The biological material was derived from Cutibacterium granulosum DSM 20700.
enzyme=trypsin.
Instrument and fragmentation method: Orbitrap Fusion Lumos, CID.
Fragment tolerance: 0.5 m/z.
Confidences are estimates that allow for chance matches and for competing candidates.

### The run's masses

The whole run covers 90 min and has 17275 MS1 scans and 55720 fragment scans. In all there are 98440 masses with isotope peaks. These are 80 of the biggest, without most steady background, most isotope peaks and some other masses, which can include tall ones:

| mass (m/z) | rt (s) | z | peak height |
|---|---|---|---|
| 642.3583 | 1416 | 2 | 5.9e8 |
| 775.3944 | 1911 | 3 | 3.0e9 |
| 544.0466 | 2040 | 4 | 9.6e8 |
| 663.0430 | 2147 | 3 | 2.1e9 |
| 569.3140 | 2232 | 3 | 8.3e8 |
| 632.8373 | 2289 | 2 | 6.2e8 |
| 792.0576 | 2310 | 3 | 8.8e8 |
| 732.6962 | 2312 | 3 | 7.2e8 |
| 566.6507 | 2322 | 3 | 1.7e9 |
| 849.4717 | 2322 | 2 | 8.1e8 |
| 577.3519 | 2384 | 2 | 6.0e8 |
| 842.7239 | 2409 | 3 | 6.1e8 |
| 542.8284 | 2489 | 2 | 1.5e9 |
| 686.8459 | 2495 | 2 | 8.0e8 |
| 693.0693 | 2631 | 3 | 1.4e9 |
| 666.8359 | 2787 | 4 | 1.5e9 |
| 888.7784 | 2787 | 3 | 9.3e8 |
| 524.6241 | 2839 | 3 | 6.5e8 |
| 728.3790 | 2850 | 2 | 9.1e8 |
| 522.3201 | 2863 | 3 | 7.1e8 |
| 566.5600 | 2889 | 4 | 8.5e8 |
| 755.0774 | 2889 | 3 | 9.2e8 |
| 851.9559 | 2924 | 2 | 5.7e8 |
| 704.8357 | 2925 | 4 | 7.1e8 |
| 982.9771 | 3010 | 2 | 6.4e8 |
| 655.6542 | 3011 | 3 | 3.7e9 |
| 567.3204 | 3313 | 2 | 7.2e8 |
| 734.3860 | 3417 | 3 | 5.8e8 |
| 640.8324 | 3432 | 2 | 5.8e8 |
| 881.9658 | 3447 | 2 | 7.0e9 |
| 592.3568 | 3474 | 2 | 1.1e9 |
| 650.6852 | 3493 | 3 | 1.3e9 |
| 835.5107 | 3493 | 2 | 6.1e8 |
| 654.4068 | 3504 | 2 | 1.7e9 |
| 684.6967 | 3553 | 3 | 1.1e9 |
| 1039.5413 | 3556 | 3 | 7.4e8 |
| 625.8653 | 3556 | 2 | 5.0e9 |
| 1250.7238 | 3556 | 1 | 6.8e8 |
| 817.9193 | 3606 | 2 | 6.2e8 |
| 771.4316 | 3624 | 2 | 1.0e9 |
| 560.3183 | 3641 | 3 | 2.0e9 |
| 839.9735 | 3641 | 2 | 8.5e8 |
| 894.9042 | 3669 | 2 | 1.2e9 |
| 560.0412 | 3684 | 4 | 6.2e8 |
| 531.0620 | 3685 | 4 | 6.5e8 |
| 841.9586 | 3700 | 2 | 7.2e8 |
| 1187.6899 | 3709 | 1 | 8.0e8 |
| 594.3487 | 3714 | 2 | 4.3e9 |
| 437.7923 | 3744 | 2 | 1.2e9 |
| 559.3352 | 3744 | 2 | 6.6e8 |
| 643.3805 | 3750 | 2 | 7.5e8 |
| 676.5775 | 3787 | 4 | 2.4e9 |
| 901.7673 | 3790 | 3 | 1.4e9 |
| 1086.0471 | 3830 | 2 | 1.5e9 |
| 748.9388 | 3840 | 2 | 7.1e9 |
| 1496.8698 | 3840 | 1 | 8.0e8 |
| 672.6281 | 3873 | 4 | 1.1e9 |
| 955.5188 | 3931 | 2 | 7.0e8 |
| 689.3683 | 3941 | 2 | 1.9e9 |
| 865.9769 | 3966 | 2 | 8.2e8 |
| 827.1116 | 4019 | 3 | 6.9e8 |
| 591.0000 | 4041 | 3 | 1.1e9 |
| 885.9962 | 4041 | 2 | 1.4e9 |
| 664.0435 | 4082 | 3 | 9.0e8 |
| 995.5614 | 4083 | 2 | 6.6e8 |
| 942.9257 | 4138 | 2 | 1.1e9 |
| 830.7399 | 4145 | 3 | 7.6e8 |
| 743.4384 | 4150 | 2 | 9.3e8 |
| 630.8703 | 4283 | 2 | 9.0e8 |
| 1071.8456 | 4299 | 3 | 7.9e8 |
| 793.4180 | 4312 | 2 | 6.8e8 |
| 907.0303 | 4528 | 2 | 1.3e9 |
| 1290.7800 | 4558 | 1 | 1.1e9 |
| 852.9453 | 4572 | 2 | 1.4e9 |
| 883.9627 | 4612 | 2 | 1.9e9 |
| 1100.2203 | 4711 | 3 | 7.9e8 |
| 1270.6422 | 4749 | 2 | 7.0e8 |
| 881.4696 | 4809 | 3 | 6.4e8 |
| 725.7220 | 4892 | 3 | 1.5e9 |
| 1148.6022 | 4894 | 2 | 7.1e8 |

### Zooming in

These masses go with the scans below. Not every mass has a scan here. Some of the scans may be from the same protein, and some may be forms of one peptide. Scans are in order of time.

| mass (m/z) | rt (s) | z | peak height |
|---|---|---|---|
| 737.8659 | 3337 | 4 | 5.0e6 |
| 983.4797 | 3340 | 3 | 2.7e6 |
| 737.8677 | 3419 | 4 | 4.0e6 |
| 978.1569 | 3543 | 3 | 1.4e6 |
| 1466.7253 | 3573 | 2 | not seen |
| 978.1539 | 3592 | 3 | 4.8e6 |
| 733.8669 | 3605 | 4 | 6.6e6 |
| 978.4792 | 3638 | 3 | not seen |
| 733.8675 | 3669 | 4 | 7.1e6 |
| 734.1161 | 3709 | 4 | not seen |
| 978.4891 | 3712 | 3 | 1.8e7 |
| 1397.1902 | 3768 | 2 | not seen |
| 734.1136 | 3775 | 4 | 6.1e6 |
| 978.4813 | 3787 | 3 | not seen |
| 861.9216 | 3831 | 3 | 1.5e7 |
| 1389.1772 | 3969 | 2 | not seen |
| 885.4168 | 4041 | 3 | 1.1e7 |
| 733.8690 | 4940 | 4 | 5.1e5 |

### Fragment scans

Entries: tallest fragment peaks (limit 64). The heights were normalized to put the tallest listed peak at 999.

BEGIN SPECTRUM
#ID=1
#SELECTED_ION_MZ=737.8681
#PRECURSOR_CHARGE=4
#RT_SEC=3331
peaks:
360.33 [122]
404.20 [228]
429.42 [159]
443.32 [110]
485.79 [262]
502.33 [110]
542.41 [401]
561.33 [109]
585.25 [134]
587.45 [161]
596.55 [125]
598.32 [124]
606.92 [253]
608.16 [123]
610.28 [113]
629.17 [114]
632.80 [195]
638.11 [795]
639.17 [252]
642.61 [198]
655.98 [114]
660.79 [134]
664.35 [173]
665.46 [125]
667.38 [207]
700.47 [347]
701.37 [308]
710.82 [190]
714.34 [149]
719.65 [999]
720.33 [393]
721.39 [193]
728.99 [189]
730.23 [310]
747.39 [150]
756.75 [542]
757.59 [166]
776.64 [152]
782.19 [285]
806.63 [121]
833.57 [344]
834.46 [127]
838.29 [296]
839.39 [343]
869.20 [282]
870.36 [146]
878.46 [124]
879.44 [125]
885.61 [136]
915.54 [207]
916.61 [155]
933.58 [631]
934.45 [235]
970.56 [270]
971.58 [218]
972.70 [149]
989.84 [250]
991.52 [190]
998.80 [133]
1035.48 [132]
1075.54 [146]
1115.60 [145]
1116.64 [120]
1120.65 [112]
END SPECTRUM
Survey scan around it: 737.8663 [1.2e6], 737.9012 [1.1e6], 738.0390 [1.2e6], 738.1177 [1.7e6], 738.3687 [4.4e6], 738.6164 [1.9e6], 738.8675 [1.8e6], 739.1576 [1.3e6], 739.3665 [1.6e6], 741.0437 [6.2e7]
What each peak is:
833.57: y15++
933.58: y17++ +EA
989.84: y18++ +I
667.38: b7
839.39: b9 +N(deam)G
970.56: b10 +M
485.79: b10++
542.41: b11++ +I
606.92: b12++ +E
756.75: b15++ +ADI
Candidate peptides: {"RLGVIGAN(deam)GMIEADIYGNVNSTHVM(ox)GSR": "85%"}

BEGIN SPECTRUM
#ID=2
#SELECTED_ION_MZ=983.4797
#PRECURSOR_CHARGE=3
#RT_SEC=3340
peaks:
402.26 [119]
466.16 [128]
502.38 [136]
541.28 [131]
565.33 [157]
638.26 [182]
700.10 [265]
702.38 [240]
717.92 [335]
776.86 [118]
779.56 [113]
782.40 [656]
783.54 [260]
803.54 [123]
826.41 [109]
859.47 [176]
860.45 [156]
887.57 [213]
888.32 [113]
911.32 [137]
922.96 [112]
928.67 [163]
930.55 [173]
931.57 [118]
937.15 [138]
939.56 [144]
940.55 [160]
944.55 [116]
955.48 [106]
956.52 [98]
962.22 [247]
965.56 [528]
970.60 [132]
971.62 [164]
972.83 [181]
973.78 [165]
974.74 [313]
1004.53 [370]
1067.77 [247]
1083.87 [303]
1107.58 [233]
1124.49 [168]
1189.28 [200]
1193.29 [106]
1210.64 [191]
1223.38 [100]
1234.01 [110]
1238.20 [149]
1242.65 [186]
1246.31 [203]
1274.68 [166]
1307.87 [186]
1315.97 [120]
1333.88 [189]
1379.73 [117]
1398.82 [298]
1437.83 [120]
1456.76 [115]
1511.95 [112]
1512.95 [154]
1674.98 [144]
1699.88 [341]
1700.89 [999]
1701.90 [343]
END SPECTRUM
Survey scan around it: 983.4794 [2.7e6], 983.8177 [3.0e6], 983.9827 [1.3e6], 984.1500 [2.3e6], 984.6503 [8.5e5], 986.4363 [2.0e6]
What each peak is:
466.16: y4
565.33: y5 +V
702.38: y6 +H
803.54: y7 +T
402.26: y7++
1004.53: y9 +NS
1274.68: y12 +GNV
1437.83: y13 +Y
782.40: b8
970.60: b10 +GM
1398.82: b14
700.10: b14++
1511.95: b15 +I
1674.98: b16 +Y
1124.49: b22++
1315.97: b25++ +HVM(ox)
1083.87: y20++ or b11
783.54: b8 isotope
Candidate peptides: {"RLGVIGAN(deam)GMIEADIYGNVNSTHVM(ox)GSR": "85%"}

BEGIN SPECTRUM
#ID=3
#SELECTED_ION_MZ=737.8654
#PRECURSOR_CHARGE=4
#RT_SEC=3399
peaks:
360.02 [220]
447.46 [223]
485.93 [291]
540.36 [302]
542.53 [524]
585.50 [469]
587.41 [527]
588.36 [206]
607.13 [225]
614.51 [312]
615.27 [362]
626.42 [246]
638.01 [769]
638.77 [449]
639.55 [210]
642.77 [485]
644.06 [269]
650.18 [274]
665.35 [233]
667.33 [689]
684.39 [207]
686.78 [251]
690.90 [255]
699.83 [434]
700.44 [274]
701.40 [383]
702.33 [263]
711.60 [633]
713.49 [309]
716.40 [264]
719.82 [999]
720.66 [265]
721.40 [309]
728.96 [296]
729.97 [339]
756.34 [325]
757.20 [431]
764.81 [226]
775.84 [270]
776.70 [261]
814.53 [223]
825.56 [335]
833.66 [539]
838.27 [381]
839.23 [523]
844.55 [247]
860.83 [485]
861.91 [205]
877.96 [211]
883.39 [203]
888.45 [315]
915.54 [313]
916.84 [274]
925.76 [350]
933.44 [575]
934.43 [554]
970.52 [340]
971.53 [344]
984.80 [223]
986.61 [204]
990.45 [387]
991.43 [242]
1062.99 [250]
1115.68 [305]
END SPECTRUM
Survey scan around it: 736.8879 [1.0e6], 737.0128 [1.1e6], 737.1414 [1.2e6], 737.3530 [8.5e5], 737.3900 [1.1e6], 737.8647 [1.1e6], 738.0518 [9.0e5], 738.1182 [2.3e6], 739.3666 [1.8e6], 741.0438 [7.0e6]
Same precursor as scan 1. Recurring here: that scan's b7, b9, b10, b10++, b11++, b15++, y15++ and y17++.
What each peak is:
775.84: y14++
833.66: y15++ +D
933.44: y17++ +EA
990.45: y18++ +I
667.33: b7
839.23: b9 +N(deam)G
970.52: b10 +M
485.93: b10++
542.53: b11++ +I
699.83: b14++ +EAD
756.34: b15++ +I
838.27: b16++ +Y
690.90: b14-H2O++
Candidate peptides: {"RLGVIGAN(deam)GMIEADIYGNVNSTHVM(ox)GSR": "80%"}

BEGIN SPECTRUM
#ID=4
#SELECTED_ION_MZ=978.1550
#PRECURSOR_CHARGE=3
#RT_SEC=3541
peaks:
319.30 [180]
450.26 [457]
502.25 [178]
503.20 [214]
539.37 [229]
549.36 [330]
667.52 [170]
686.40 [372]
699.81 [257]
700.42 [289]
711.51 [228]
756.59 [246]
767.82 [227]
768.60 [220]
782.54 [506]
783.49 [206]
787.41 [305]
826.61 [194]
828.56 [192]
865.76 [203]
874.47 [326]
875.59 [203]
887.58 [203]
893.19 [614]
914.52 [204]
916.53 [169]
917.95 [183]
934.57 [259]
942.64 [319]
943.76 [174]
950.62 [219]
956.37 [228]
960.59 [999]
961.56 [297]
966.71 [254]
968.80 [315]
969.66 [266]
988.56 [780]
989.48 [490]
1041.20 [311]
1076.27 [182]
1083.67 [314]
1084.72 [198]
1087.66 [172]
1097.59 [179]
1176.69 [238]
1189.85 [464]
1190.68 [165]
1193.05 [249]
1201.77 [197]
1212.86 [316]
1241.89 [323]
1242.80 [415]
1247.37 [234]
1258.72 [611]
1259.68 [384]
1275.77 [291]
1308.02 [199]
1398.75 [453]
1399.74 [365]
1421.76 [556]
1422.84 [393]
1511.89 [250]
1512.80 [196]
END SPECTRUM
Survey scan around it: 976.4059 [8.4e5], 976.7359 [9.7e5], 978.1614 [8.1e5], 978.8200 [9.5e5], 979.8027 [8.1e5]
Compared with scan 2, the neutral mass is about 15.97 Da lighter. Recurring here: that scan's b8, b14, b14++ and b15. Moved by the same mass, divided by the ion's charge: scan 2's b25++ to 1308.02, y4 to 450.26, y5 to 549.36, y6 to 686.40, y7 to 787.41.
What each peak is:
319.30: y3 +GSR
450.26: y4 +M
549.36: y5 +V
686.40: y6 +H
787.41: y7 +T
874.47: y8 +S
988.56: y9 +N
1087.66: y10 +V
1201.77: y11 +N
1258.72: y12 +G
1421.76: y13 +Y
711.51: y13++
767.82: y14++ +I
1076.27: y20++
539.37: b5
667.52: b7 +GA
782.54: b8 +N(deam)
1083.67: b11 +GMI
1212.86: b12 +E
1398.75: b14 +AD
699.81: b14++
1511.89: b15 +I
756.59: b15++
1193.05: b23++
828.56: b24+++ +V
1308.02: b25++ +M
916.53: y17-H2O++
783.49: b8 isotope
875.59: y8 isotope
989.48: y9 isotope
1084.72: b11 isotope
1259.68: y12 isotope
1399.74: b14 isotope
1422.84: y13 isotope
1512.80: b15 isotope
Candidate peptides: {"RLGVIGAN(deam)GMIEADIYGNVNSTHVMGSR": "95%"}

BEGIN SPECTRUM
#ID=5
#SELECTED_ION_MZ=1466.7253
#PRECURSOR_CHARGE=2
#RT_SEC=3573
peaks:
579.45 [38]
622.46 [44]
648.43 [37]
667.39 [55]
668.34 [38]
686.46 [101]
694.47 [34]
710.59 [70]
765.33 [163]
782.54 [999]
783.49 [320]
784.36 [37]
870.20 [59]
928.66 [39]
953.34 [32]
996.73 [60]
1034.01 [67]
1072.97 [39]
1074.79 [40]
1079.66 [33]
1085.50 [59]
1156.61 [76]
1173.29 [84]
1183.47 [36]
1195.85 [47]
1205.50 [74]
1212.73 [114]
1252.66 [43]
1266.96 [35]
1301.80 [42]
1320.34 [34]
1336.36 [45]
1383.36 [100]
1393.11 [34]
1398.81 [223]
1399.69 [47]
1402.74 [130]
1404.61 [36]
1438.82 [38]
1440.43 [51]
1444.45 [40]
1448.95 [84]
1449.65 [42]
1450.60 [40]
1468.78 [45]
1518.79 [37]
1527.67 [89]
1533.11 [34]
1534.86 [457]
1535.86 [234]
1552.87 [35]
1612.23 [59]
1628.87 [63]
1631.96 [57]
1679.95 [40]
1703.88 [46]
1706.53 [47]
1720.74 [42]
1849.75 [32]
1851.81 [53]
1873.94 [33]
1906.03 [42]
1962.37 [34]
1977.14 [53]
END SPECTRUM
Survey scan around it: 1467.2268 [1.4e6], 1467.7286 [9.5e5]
Same neutral mass as scan 4, at another charge. The peaks in common include scan 4's b7, b8, b12, b14 and y6.
What each peak is:
686.46: y6
1534.86: y14
667.39: b7
782.54: b8 +N(deam)
1212.73: b12
1398.81: b14 +AD
1631.96: y15-H2O
579.45: b6-NH3
765.33: b8-NH3
783.49: b8 isotope
1399.69: b14 isotope
1535.86: y14 isotope
Candidate peptides: {"RLGVIGAN(deam)GMIEADIYGNVNSTHVMGSR": "90%"}

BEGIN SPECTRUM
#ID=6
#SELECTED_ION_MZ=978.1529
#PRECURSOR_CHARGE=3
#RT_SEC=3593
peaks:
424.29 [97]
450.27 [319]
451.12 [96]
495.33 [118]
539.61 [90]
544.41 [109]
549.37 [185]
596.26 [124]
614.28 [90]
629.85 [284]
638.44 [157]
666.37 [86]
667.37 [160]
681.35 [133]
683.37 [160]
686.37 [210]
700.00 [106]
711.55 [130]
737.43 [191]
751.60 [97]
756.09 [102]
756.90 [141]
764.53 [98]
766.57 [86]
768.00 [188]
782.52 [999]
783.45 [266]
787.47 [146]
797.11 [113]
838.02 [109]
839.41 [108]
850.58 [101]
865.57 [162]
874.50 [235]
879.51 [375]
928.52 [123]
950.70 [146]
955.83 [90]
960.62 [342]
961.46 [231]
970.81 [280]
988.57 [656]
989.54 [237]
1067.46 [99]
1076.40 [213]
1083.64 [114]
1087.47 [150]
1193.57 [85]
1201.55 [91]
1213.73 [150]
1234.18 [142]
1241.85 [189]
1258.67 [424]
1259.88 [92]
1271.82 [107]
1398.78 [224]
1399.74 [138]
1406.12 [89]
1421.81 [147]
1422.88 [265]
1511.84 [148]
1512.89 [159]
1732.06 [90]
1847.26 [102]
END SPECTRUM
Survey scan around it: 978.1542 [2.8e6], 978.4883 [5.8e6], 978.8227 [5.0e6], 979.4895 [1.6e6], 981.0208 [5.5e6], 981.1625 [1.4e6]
The same neutral mass as scan 5, in a different charge state and at about the same time. Shared peaks include scan 5's b7, b8, b14 and y6.
What each peak is:
450.27: y4
549.37: y5 +V
686.37: y6 +H
787.47: y7 +T
874.50: y8 +S
988.57: y9 +N
1087.47: y10 +V
544.41: y10++
1201.55: y11 +N
1258.67: y12 +G
629.85: y12++
1421.81: y13 +Y
711.55: y13++
768.00: y14++ +I
1076.40: y20++
667.37: b7
782.52: b8 +N(deam)
839.41: b9 +G
1083.64: b11 +MI
1398.78: b14 +EAD
700.00: b14++
1511.84: b15 +I
756.90: b15++
838.02: b16++ +Y
1732.06: b17 +G
764.53: b8-H2O
451.12: y4 isotope
783.45: b8 isotope
989.54: y9 isotope
1399.74: b14 isotope
1512.89: b15 isotope
Candidate peptides: {"RLGVIGAN(deam)GMIEADIYGNVNSTHVMGSR": "98%"}

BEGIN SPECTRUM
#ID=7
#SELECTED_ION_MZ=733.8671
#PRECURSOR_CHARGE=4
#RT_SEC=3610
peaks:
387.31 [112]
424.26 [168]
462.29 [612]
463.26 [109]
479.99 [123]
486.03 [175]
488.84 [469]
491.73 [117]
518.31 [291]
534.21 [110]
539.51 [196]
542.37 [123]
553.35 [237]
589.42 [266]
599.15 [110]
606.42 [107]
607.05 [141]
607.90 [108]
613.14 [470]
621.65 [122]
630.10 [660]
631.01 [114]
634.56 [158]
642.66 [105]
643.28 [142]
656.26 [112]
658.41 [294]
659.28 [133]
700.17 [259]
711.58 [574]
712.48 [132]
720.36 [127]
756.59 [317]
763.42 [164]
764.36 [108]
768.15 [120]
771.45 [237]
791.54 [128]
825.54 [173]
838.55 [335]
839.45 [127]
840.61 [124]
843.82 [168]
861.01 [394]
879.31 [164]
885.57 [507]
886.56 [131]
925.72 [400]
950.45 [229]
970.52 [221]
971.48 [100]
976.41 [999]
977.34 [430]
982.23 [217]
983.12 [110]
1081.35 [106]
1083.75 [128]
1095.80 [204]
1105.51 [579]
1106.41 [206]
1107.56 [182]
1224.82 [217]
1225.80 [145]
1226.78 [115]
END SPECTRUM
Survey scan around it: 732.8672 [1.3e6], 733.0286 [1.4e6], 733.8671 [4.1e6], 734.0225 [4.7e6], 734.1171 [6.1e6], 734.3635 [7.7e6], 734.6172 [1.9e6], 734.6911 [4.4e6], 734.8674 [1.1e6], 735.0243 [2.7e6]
The same neutral mass as scan 6, in a different charge state and at about the same time. The peaks in common include scan 6's b11, b14++, b15++, y12++, y13++ and y14++.
What each peak is:
630.10: y12++
711.58: y13++ +Y
768.15: y14++ +I
825.54: y15++ +D
861.01: y16++ +A
925.72: y17++ +E
982.23: y18++ +I
539.51: b5
970.52: b10
1083.75: b11 +I
542.37: b11++
607.05: b12++ +E
700.17: b14++ +AD
756.59: b15++ +I
971.48: b10 isotope
Candidate peptides: {"RLGVIGAN(deam)GMIEADIYGNVNSTHVMGSR": "75%"}

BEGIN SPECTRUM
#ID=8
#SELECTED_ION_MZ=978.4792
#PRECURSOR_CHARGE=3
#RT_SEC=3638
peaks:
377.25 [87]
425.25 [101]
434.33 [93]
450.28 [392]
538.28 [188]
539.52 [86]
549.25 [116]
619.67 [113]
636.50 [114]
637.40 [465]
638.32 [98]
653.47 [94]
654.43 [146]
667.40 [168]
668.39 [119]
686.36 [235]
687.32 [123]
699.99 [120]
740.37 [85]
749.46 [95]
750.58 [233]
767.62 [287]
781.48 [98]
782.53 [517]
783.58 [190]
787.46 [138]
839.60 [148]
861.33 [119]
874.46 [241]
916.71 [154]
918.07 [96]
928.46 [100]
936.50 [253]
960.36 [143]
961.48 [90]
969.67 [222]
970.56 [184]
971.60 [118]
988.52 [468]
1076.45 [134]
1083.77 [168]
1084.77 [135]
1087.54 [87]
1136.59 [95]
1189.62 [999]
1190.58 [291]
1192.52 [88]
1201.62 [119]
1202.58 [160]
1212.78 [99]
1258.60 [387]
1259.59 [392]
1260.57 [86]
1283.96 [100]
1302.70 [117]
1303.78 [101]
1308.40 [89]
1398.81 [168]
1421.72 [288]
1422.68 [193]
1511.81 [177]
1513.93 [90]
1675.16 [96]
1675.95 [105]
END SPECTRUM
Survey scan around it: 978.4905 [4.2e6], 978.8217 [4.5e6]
Compared with scan 4, the neutral mass is about 0.97 Da heavier. The peaks in common include scan 4's y4, y5, y6, y7, y8, y9, y10 and y20++.
What each peak is:
450.28: y4
549.25: y5 +V
686.36: y6 +H
787.46: y7 +T
874.46: y8 +S
988.52: y9 +N
1087.54: y10 +V
1202.58: y11 +N(deam)
1259.59: y12 +G
1422.68: y13 +Y
861.33: y16++ +ADI
1076.45: y20++
667.40: b7
782.53: b8 +N(deam)
839.60: b9 +G
1083.77: b11 +MI
1212.78: b12 +E
1398.81: b14 +AD
699.99: b14++
1511.81: b15 +I
1308.40: b25++
687.32: y6 isotope
783.58: b8 isotope
1084.77: b11 isotope
1260.57: y12 isotope
Candidate peptides: {"RLGVIGAN(deam)GMIEADIYGN(deam)VNSTHVMGSR": "80%", "RLGVIGAN(deam)GMIEADIYGNVNSTHVMGSR with an M+1 precursor": "15%"}

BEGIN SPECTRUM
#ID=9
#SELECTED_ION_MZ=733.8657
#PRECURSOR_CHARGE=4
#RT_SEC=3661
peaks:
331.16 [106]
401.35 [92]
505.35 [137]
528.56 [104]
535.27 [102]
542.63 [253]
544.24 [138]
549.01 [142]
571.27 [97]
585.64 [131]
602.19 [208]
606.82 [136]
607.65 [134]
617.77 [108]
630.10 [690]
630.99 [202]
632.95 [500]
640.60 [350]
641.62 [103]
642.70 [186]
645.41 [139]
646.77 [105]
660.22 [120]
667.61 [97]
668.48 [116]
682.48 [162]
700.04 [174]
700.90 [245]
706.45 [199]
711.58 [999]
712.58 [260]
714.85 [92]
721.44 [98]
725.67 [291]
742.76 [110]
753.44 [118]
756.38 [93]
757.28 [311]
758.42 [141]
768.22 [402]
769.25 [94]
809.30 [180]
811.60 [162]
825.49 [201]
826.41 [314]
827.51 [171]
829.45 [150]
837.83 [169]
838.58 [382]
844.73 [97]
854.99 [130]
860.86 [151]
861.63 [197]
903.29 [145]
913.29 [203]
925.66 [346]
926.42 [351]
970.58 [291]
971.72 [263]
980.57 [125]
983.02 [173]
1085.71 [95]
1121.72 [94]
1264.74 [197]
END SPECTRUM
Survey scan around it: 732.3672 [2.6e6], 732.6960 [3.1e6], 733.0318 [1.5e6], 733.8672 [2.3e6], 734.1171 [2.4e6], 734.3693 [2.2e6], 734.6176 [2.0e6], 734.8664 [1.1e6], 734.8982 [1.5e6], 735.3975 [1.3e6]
What each peak is:
630.10: y12++
711.58: y13++ +Y
768.22: y14++ +I
825.49: y15++ +D
860.86: y16++ +A
925.66: y17++ +E
926.42: y27+++
667.61: b7
970.58: b10 +N(deam)GM
606.82: b12++ +IE
700.04: b14++ +AD
837.83: b16++ +IY
756.38: b15++ or y21+++
Candidate peptides: {"RLGVIGAN(deam)GMIEADIYGNVNSTHVMGSR": "35%"}

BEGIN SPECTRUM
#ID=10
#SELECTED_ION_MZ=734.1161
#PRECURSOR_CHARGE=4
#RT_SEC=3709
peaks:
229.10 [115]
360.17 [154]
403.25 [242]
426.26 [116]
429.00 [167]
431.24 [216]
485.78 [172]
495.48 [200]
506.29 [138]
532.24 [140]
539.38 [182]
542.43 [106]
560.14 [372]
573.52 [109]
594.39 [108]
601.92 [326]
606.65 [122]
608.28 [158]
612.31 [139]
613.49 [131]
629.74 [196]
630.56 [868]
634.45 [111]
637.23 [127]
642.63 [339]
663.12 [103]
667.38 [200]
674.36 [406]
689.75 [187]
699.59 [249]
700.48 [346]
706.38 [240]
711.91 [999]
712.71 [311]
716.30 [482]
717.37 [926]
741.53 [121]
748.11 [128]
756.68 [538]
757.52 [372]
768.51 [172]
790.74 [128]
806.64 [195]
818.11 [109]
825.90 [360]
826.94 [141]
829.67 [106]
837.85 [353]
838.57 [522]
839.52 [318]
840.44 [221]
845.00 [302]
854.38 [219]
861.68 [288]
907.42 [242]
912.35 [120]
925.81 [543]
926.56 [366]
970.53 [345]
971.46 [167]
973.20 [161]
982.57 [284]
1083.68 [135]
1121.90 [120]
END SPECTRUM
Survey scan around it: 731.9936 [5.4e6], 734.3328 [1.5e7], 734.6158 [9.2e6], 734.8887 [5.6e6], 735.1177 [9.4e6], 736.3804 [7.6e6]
Compared with scan 4, this peptide measures about 0.99 Da heavier. Recurring here: scan 4's b5, b7, b11 and y13++.
What each peak is:
495.48: y9++
601.92: y11++ +NV
630.56: y12++ +G
711.91: y13++ +Y
768.51: y14++ +I
825.90: y15++ +D
861.68: y16++ +A
925.81: y17++ +E
982.57: y18++ +I
426.26: b4
539.38: b5 +I
667.38: b7 +GA
970.53: b10 +N(deam)GM
485.78: b10++
1083.68: b11 +I
542.43: b11++
642.63: b13++ +EA
837.85: b16++ +DIY
973.20: b19++ +GNV
532.24: y5-NH3
756.68: b15++ or y21+++
971.46: b10 isotope
Candidate peptides: {"RLGVIGAN(deam)GMIEADIYGNVN(deam)STHVMGSR": "60%", "RLGVIGAN(deam)GMIEADIYGN(deam)VNSTHVMGSR": "35%"}

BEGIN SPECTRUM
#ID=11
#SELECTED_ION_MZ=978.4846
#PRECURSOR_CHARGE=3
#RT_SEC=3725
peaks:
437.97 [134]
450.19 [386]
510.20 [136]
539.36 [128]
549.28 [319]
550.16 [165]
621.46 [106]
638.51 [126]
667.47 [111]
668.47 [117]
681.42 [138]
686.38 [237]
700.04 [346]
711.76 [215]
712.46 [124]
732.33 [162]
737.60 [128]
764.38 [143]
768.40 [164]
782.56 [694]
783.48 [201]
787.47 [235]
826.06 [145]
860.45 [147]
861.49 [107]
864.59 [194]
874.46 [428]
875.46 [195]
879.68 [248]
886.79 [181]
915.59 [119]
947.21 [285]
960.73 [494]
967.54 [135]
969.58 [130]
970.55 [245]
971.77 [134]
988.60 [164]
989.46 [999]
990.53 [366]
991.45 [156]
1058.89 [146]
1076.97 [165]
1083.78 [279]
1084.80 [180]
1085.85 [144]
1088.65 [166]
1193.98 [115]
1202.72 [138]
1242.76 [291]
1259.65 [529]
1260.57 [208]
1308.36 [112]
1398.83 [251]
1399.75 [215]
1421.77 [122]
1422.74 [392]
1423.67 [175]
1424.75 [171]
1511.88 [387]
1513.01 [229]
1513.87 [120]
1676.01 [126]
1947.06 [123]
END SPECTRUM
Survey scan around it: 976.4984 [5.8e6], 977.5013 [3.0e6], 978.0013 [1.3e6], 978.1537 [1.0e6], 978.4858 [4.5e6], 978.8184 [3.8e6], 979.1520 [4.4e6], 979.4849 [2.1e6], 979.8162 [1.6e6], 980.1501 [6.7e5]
Relative to scan 4, the neutral mass is about 0.99 Da heavier. The peaks in common include that scan's b14++, b15, b25++, y4, y5, y6, y7 and y8.
What each peak is:
450.19: y4
549.28: y5 +V
686.38: y6 +H
787.47: y7 +T
874.46: y8 +S
437.97: y8++
989.46: y9 +N(deam)
1088.65: y10 +V
1202.72: y11 +N
1259.65: y12 +G
1422.74: y13 +Y
768.40: y14++ +I
826.06: y15++ +D
1076.97: y20++
539.36: b5
667.47: b7 +GA
782.56: b8 +N(deam)
970.55: b10 +GM
1083.78: b11 +I
1398.83: b14 +EAD
700.04: b14++
1511.88: b15 +I
1242.76: b24++
1308.36: b25++ +M
668.47: y6-H2O
783.48: b8 isotope
875.46: y8 isotope
990.53: y9 isotope
1084.80: b11 isotope
1260.57: y12 isotope
1399.75: b14 isotope
1423.67: y13 isotope
1513.01: b15 isotope
Candidate peptides: {"RLGVIGAN(deam)GMIEADIYGNVN(deam)STHVMGSR": "90%"}

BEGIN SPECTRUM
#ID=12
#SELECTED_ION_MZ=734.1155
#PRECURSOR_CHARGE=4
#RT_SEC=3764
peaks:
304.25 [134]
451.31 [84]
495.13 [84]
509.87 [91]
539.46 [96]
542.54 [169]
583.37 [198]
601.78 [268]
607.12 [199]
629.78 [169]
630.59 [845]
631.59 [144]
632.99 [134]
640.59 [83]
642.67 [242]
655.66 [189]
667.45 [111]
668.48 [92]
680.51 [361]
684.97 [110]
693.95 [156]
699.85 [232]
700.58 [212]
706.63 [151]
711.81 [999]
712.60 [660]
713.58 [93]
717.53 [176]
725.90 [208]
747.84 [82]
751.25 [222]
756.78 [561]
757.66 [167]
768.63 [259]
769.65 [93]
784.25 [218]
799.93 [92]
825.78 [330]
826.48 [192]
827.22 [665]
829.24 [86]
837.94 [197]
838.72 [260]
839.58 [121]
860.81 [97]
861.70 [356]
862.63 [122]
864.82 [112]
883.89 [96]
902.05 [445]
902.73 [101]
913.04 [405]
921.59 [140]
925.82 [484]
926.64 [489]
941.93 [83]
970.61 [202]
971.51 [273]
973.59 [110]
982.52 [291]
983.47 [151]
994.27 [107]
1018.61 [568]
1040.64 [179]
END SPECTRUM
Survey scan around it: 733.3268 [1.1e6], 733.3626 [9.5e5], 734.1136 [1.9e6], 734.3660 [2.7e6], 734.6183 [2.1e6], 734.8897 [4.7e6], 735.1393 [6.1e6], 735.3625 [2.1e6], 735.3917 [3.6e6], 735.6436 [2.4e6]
Same neutral mass as scan 11, in a different charge state. A modification may sit on another residue here, which would move the fragments between the two sites. Shared peaks include scan 11's b5, b7, b10, b14++, y14++ and y15++.
What each peak is:
630.59: y12++
711.81: y13++ +Y
768.63: y14++ +I
825.78: y15++ +D
861.70: y16++ +A
925.82: y17++ +E
982.52: y18++ +I
539.46: b5
667.45: b7 +GA
970.61: b10 +N(deam)GM
542.54: b11++ +I
607.12: b12++ +E
699.85: b14++ +AD
837.94: b16++ +IY
756.78: b15++ or y21+++
973.59: b19++ or y18-H2O++
Candidate peptides: {"RLGVIGAN(deam)GMIEADIYGN(deam)VNSTHVMGSR": "60%", "RLGVIGAN(deam)GMIEADIYGNVN(deam)STHVMGSR": "35%"}

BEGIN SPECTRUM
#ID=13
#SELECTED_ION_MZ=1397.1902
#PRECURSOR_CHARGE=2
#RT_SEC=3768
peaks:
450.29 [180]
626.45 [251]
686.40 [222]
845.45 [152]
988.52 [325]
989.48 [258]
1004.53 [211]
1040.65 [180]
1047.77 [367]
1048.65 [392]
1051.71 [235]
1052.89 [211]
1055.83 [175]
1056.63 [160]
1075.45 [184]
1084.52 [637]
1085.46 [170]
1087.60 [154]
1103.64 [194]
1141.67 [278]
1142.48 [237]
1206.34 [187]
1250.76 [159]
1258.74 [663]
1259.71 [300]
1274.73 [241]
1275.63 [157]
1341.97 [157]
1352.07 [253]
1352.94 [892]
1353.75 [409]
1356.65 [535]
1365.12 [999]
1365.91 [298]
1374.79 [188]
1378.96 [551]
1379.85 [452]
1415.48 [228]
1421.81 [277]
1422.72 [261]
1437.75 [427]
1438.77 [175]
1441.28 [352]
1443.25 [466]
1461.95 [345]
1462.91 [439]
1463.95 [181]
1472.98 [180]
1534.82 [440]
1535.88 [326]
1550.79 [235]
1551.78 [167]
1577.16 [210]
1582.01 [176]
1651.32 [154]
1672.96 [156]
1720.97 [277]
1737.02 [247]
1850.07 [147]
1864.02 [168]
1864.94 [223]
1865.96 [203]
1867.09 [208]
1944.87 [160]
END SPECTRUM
What each peak is:
450.29: y4
686.40: y6 +HV
988.52: y9 +NST
1087.60: y10 +V
1258.74: y12 +GN
1421.81: y13 +Y
1534.82: y14 +I
1720.97: y16 +AD
1850.07: y17 +E
1055.83: y19++ +M(ox)I
989.48: y9 isotope
1259.71: y12 isotope
1422.72: y13 isotope
1535.88: y14 isotope
Candidate peptides: {"LGVIGANGM(ox)IEADIYGNVNSTHVMGSR with an M+2 precursor": "75%", "LGVIGAN(deam)GM(ox)IEADIYGNVNSTHVMGSR with an M+1 precursor": "10%"}

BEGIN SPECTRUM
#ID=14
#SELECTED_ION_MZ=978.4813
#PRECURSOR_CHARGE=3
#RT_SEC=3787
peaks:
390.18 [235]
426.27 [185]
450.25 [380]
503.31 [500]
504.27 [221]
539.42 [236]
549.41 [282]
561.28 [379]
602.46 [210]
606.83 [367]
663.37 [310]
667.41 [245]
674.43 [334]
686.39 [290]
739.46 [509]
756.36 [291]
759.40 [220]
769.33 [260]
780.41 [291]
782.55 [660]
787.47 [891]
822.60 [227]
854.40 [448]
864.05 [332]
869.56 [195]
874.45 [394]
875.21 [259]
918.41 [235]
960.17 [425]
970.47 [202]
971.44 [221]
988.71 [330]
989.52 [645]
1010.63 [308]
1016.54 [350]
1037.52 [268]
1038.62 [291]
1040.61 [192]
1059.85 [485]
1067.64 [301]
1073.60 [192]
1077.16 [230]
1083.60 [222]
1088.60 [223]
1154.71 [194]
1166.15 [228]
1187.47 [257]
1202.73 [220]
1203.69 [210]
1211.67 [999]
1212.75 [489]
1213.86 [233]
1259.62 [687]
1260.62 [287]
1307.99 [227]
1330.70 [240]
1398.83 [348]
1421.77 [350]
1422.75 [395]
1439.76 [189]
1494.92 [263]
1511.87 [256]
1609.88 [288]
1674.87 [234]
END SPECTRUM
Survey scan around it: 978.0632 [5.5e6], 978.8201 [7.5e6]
Same precursor as scan 11. The peaks in common include that scan's y6, y7, y8, y9, y10, y11, y12 and y13.
What each peak is:
450.25: y4
549.41: y5 +V
686.39: y6 +H
787.47: y7 +T
874.45: y8 +S
989.52: y9 +N(deam)
1088.60: y10 +V
1202.73: y11 +N
1259.62: y12 +G
1422.75: y13 +Y
780.41: y22+++
426.27: b4
539.42: b5 +I
667.41: b7 +GA
782.55: b8 +N(deam)
970.47: b10 +GM
1083.60: b11 +I
606.83: b12++ +E
1398.83: b14 +AD
1511.87: b15 +I
1674.87: b16 +Y
971.44: y9-H2O
759.40: y14-H2O++
822.60: b9-NH3
756.36: b15++ or y21+++
1203.69: y11 isotope
1260.62: y12 isotope
Candidate peptides: {"RLGVIGAN(deam)GMIEADIYGNVN(deam)STHVMGSR": "90%"}

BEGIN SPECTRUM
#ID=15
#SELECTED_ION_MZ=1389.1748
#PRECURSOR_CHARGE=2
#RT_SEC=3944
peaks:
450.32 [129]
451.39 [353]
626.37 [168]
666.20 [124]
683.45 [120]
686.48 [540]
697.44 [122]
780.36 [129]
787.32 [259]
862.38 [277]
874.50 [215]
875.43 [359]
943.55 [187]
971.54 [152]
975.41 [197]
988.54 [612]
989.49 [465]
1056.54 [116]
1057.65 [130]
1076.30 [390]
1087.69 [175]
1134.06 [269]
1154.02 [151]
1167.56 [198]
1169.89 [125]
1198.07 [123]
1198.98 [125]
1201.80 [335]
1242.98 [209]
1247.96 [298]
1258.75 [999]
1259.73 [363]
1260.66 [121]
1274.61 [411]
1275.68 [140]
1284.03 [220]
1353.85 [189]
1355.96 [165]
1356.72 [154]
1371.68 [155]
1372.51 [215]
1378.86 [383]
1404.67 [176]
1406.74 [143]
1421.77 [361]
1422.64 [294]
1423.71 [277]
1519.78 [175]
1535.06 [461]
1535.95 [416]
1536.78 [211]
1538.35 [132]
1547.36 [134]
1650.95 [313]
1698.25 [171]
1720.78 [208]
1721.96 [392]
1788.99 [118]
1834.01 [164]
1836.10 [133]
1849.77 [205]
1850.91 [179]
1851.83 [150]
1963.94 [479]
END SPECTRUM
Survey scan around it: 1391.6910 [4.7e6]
What each peak is:
450.32: y4
686.48: y6 +HV
787.32: y7 +T
874.50: y8 +S
1650.95: y15
1721.96: y16 +A
1963.94: y18 +IE
1134.06: y21++ +N(deam)GM
1169.89: y22++ +A
1198.07: y23++ +G
626.37: b7
683.45: b8 +G
1056.54: b11 +MIE
1355.96: b14 +ADI
1788.99: b18
1258.75: b25++
971.54: y9-H2O
1404.67: y13-H2O
Candidate peptides: {"LGVIGAN(deam)GMIEADIYGNVN(deam)STHVMGSR": "50%", "LGVIGAN(deam)GMIEADIYGN(deam)VNSTHVMGSR": "40%", "LGVIGAN(deam)GMIEADIYGNVNSTHVMGSR with an M+1 precursor": "10%"}

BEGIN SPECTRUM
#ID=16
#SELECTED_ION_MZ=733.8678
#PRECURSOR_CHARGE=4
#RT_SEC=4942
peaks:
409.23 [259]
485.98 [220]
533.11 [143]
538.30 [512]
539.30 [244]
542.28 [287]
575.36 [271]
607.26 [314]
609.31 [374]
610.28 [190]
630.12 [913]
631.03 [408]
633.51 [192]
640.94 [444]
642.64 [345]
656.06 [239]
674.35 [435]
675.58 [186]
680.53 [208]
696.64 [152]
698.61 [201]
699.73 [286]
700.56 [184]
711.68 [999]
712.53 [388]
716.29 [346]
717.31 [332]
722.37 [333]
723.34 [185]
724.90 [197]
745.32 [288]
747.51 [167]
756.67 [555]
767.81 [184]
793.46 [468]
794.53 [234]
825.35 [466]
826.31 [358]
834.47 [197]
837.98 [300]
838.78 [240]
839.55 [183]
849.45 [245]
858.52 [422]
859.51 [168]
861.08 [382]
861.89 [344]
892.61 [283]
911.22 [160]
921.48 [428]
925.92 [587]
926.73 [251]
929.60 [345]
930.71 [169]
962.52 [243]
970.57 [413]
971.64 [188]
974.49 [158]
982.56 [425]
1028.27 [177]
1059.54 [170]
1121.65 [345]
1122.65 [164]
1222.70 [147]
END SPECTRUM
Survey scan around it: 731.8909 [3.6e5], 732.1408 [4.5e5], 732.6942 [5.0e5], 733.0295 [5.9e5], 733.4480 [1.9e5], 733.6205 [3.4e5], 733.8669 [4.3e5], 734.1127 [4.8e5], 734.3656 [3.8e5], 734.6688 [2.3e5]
The same neutral mass as scan 4, in a different charge state, but 23 min later. Shared peaks include that scan's b14++, b15++ and y14++.
What each peak is:
767.81: y14++
825.35: y15++ +D
861.08: y16++ +A
925.92: y17++ +E
970.57: b10
485.98: b10++
542.28: b11++ +I
642.64: b13++ +EA
699.73: b14++ +D
756.67: b15++ +I
837.98: b16++ +Y
409.23: b4-NH3
747.51: b15-H2O++
971.64: b10 isotope
Candidate peptides: {"RLGVIGAN(deam)GMIEADIYGNVNSTHVMGSR": "80%"}

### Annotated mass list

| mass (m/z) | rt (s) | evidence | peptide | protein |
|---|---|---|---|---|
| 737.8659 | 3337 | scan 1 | RLGVIGAN(deam)GMIEADIYGNVNSTHVM(ox)GSR | Acetyl-CoA hydrolase (A0A9X5R3K9) |
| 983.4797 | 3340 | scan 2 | RLGVIGAN(deam)GMIEADIYGNVNSTHVM(ox)GSR | Acetyl-CoA hydrolase (A0A9X5R3K9) |
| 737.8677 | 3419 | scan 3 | RLGVIGAN(deam)GMIEADIYGNVNSTHVM(ox)GSR (uncertain) | Acetyl-CoA hydrolase (A0A9X5R3K9), if the peptide is right |
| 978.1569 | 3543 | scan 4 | RLGVIGAN(deam)GMIEADIYGNVNSTHVMGSR | Acetyl-CoA hydrolase (A0A9X5R3K9) |
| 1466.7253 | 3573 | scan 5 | RLGVIGAN(deam)GMIEADIYGNVNSTHVMGSR | Acetyl-CoA hydrolase (A0A9X5R3K9) |
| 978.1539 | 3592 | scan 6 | RLGVIGAN(deam)GMIEADIYGNVNSTHVMGSR | Acetyl-CoA hydrolase (A0A9X5R3K9) |
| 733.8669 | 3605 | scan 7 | RLGVIGAN(deam)GMIEADIYGNVNSTHVMGSR (uncertain) | Acetyl-CoA hydrolase (A0A9X5R3K9), if the peptide is right |
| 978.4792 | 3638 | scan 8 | RLGVIGAN(deam)GMIEADIYGN(deam)VNSTHVMGSR (uncertain) | Acetyl-CoA hydrolase (A0A9X5R3K9) |
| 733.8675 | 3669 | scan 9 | RLGVIGAN(deam)GMIEADIYGNVNSTHVMGSR (only a guess) | Acetyl-CoA hydrolase (A0A9X5R3K9), if the peptide is right |
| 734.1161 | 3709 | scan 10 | RLGVIGAN(deam)GMIEADIYGNVN(deam)STHVMGSR (site uncertain) | Acetyl-CoA hydrolase (A0A9X5R3K9) |
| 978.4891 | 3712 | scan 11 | RLGVIGAN(deam)GMIEADIYGNVN(deam)STHVMGSR | Acetyl-CoA hydrolase (A0A9X5R3K9) |
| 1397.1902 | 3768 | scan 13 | LGVIGANGM(ox)IEADIYGNVNSTHVMGSR with an M+2 precursor (uncertain) | Acetyl-CoA hydrolase (A0A9X5R3K9) |
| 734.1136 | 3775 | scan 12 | RLGVIGAN(deam)GMIEADIYGN(deam)VNSTHVMGSR (site uncertain) | Acetyl-CoA hydrolase (A0A9X5R3K9) |
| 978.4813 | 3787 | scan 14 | RLGVIGAN(deam)GMIEADIYGNVN(deam)STHVMGSR | Acetyl-CoA hydrolase (A0A9X5R3K9) |
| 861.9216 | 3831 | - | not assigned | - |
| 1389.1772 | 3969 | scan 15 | LGVIGAN(deam)GMIEADIYGNVN(deam)STHVMGSR (modification uncertain) | Acetyl-CoA hydrolase (A0A9X5R3K9) |
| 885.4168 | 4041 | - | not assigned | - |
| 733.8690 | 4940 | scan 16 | RLGVIGAN(deam)GMIEADIYGNVNSTHVMGSR (uncertain) | Acetyl-CoA hydrolase (A0A9X5R3K9), if the peptide is right |

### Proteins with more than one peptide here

- Scans 1, 2, 4, 5, 6, 8, 10, 11, 12, 13, 14 and 15: 2 peptides of Acetyl-CoA hydrolase (L860_06380, A0A9X5R3K9). These scans cover residues 353-380 of its 504 residues. Scans 3, 7, 9 and 16 may belong here too.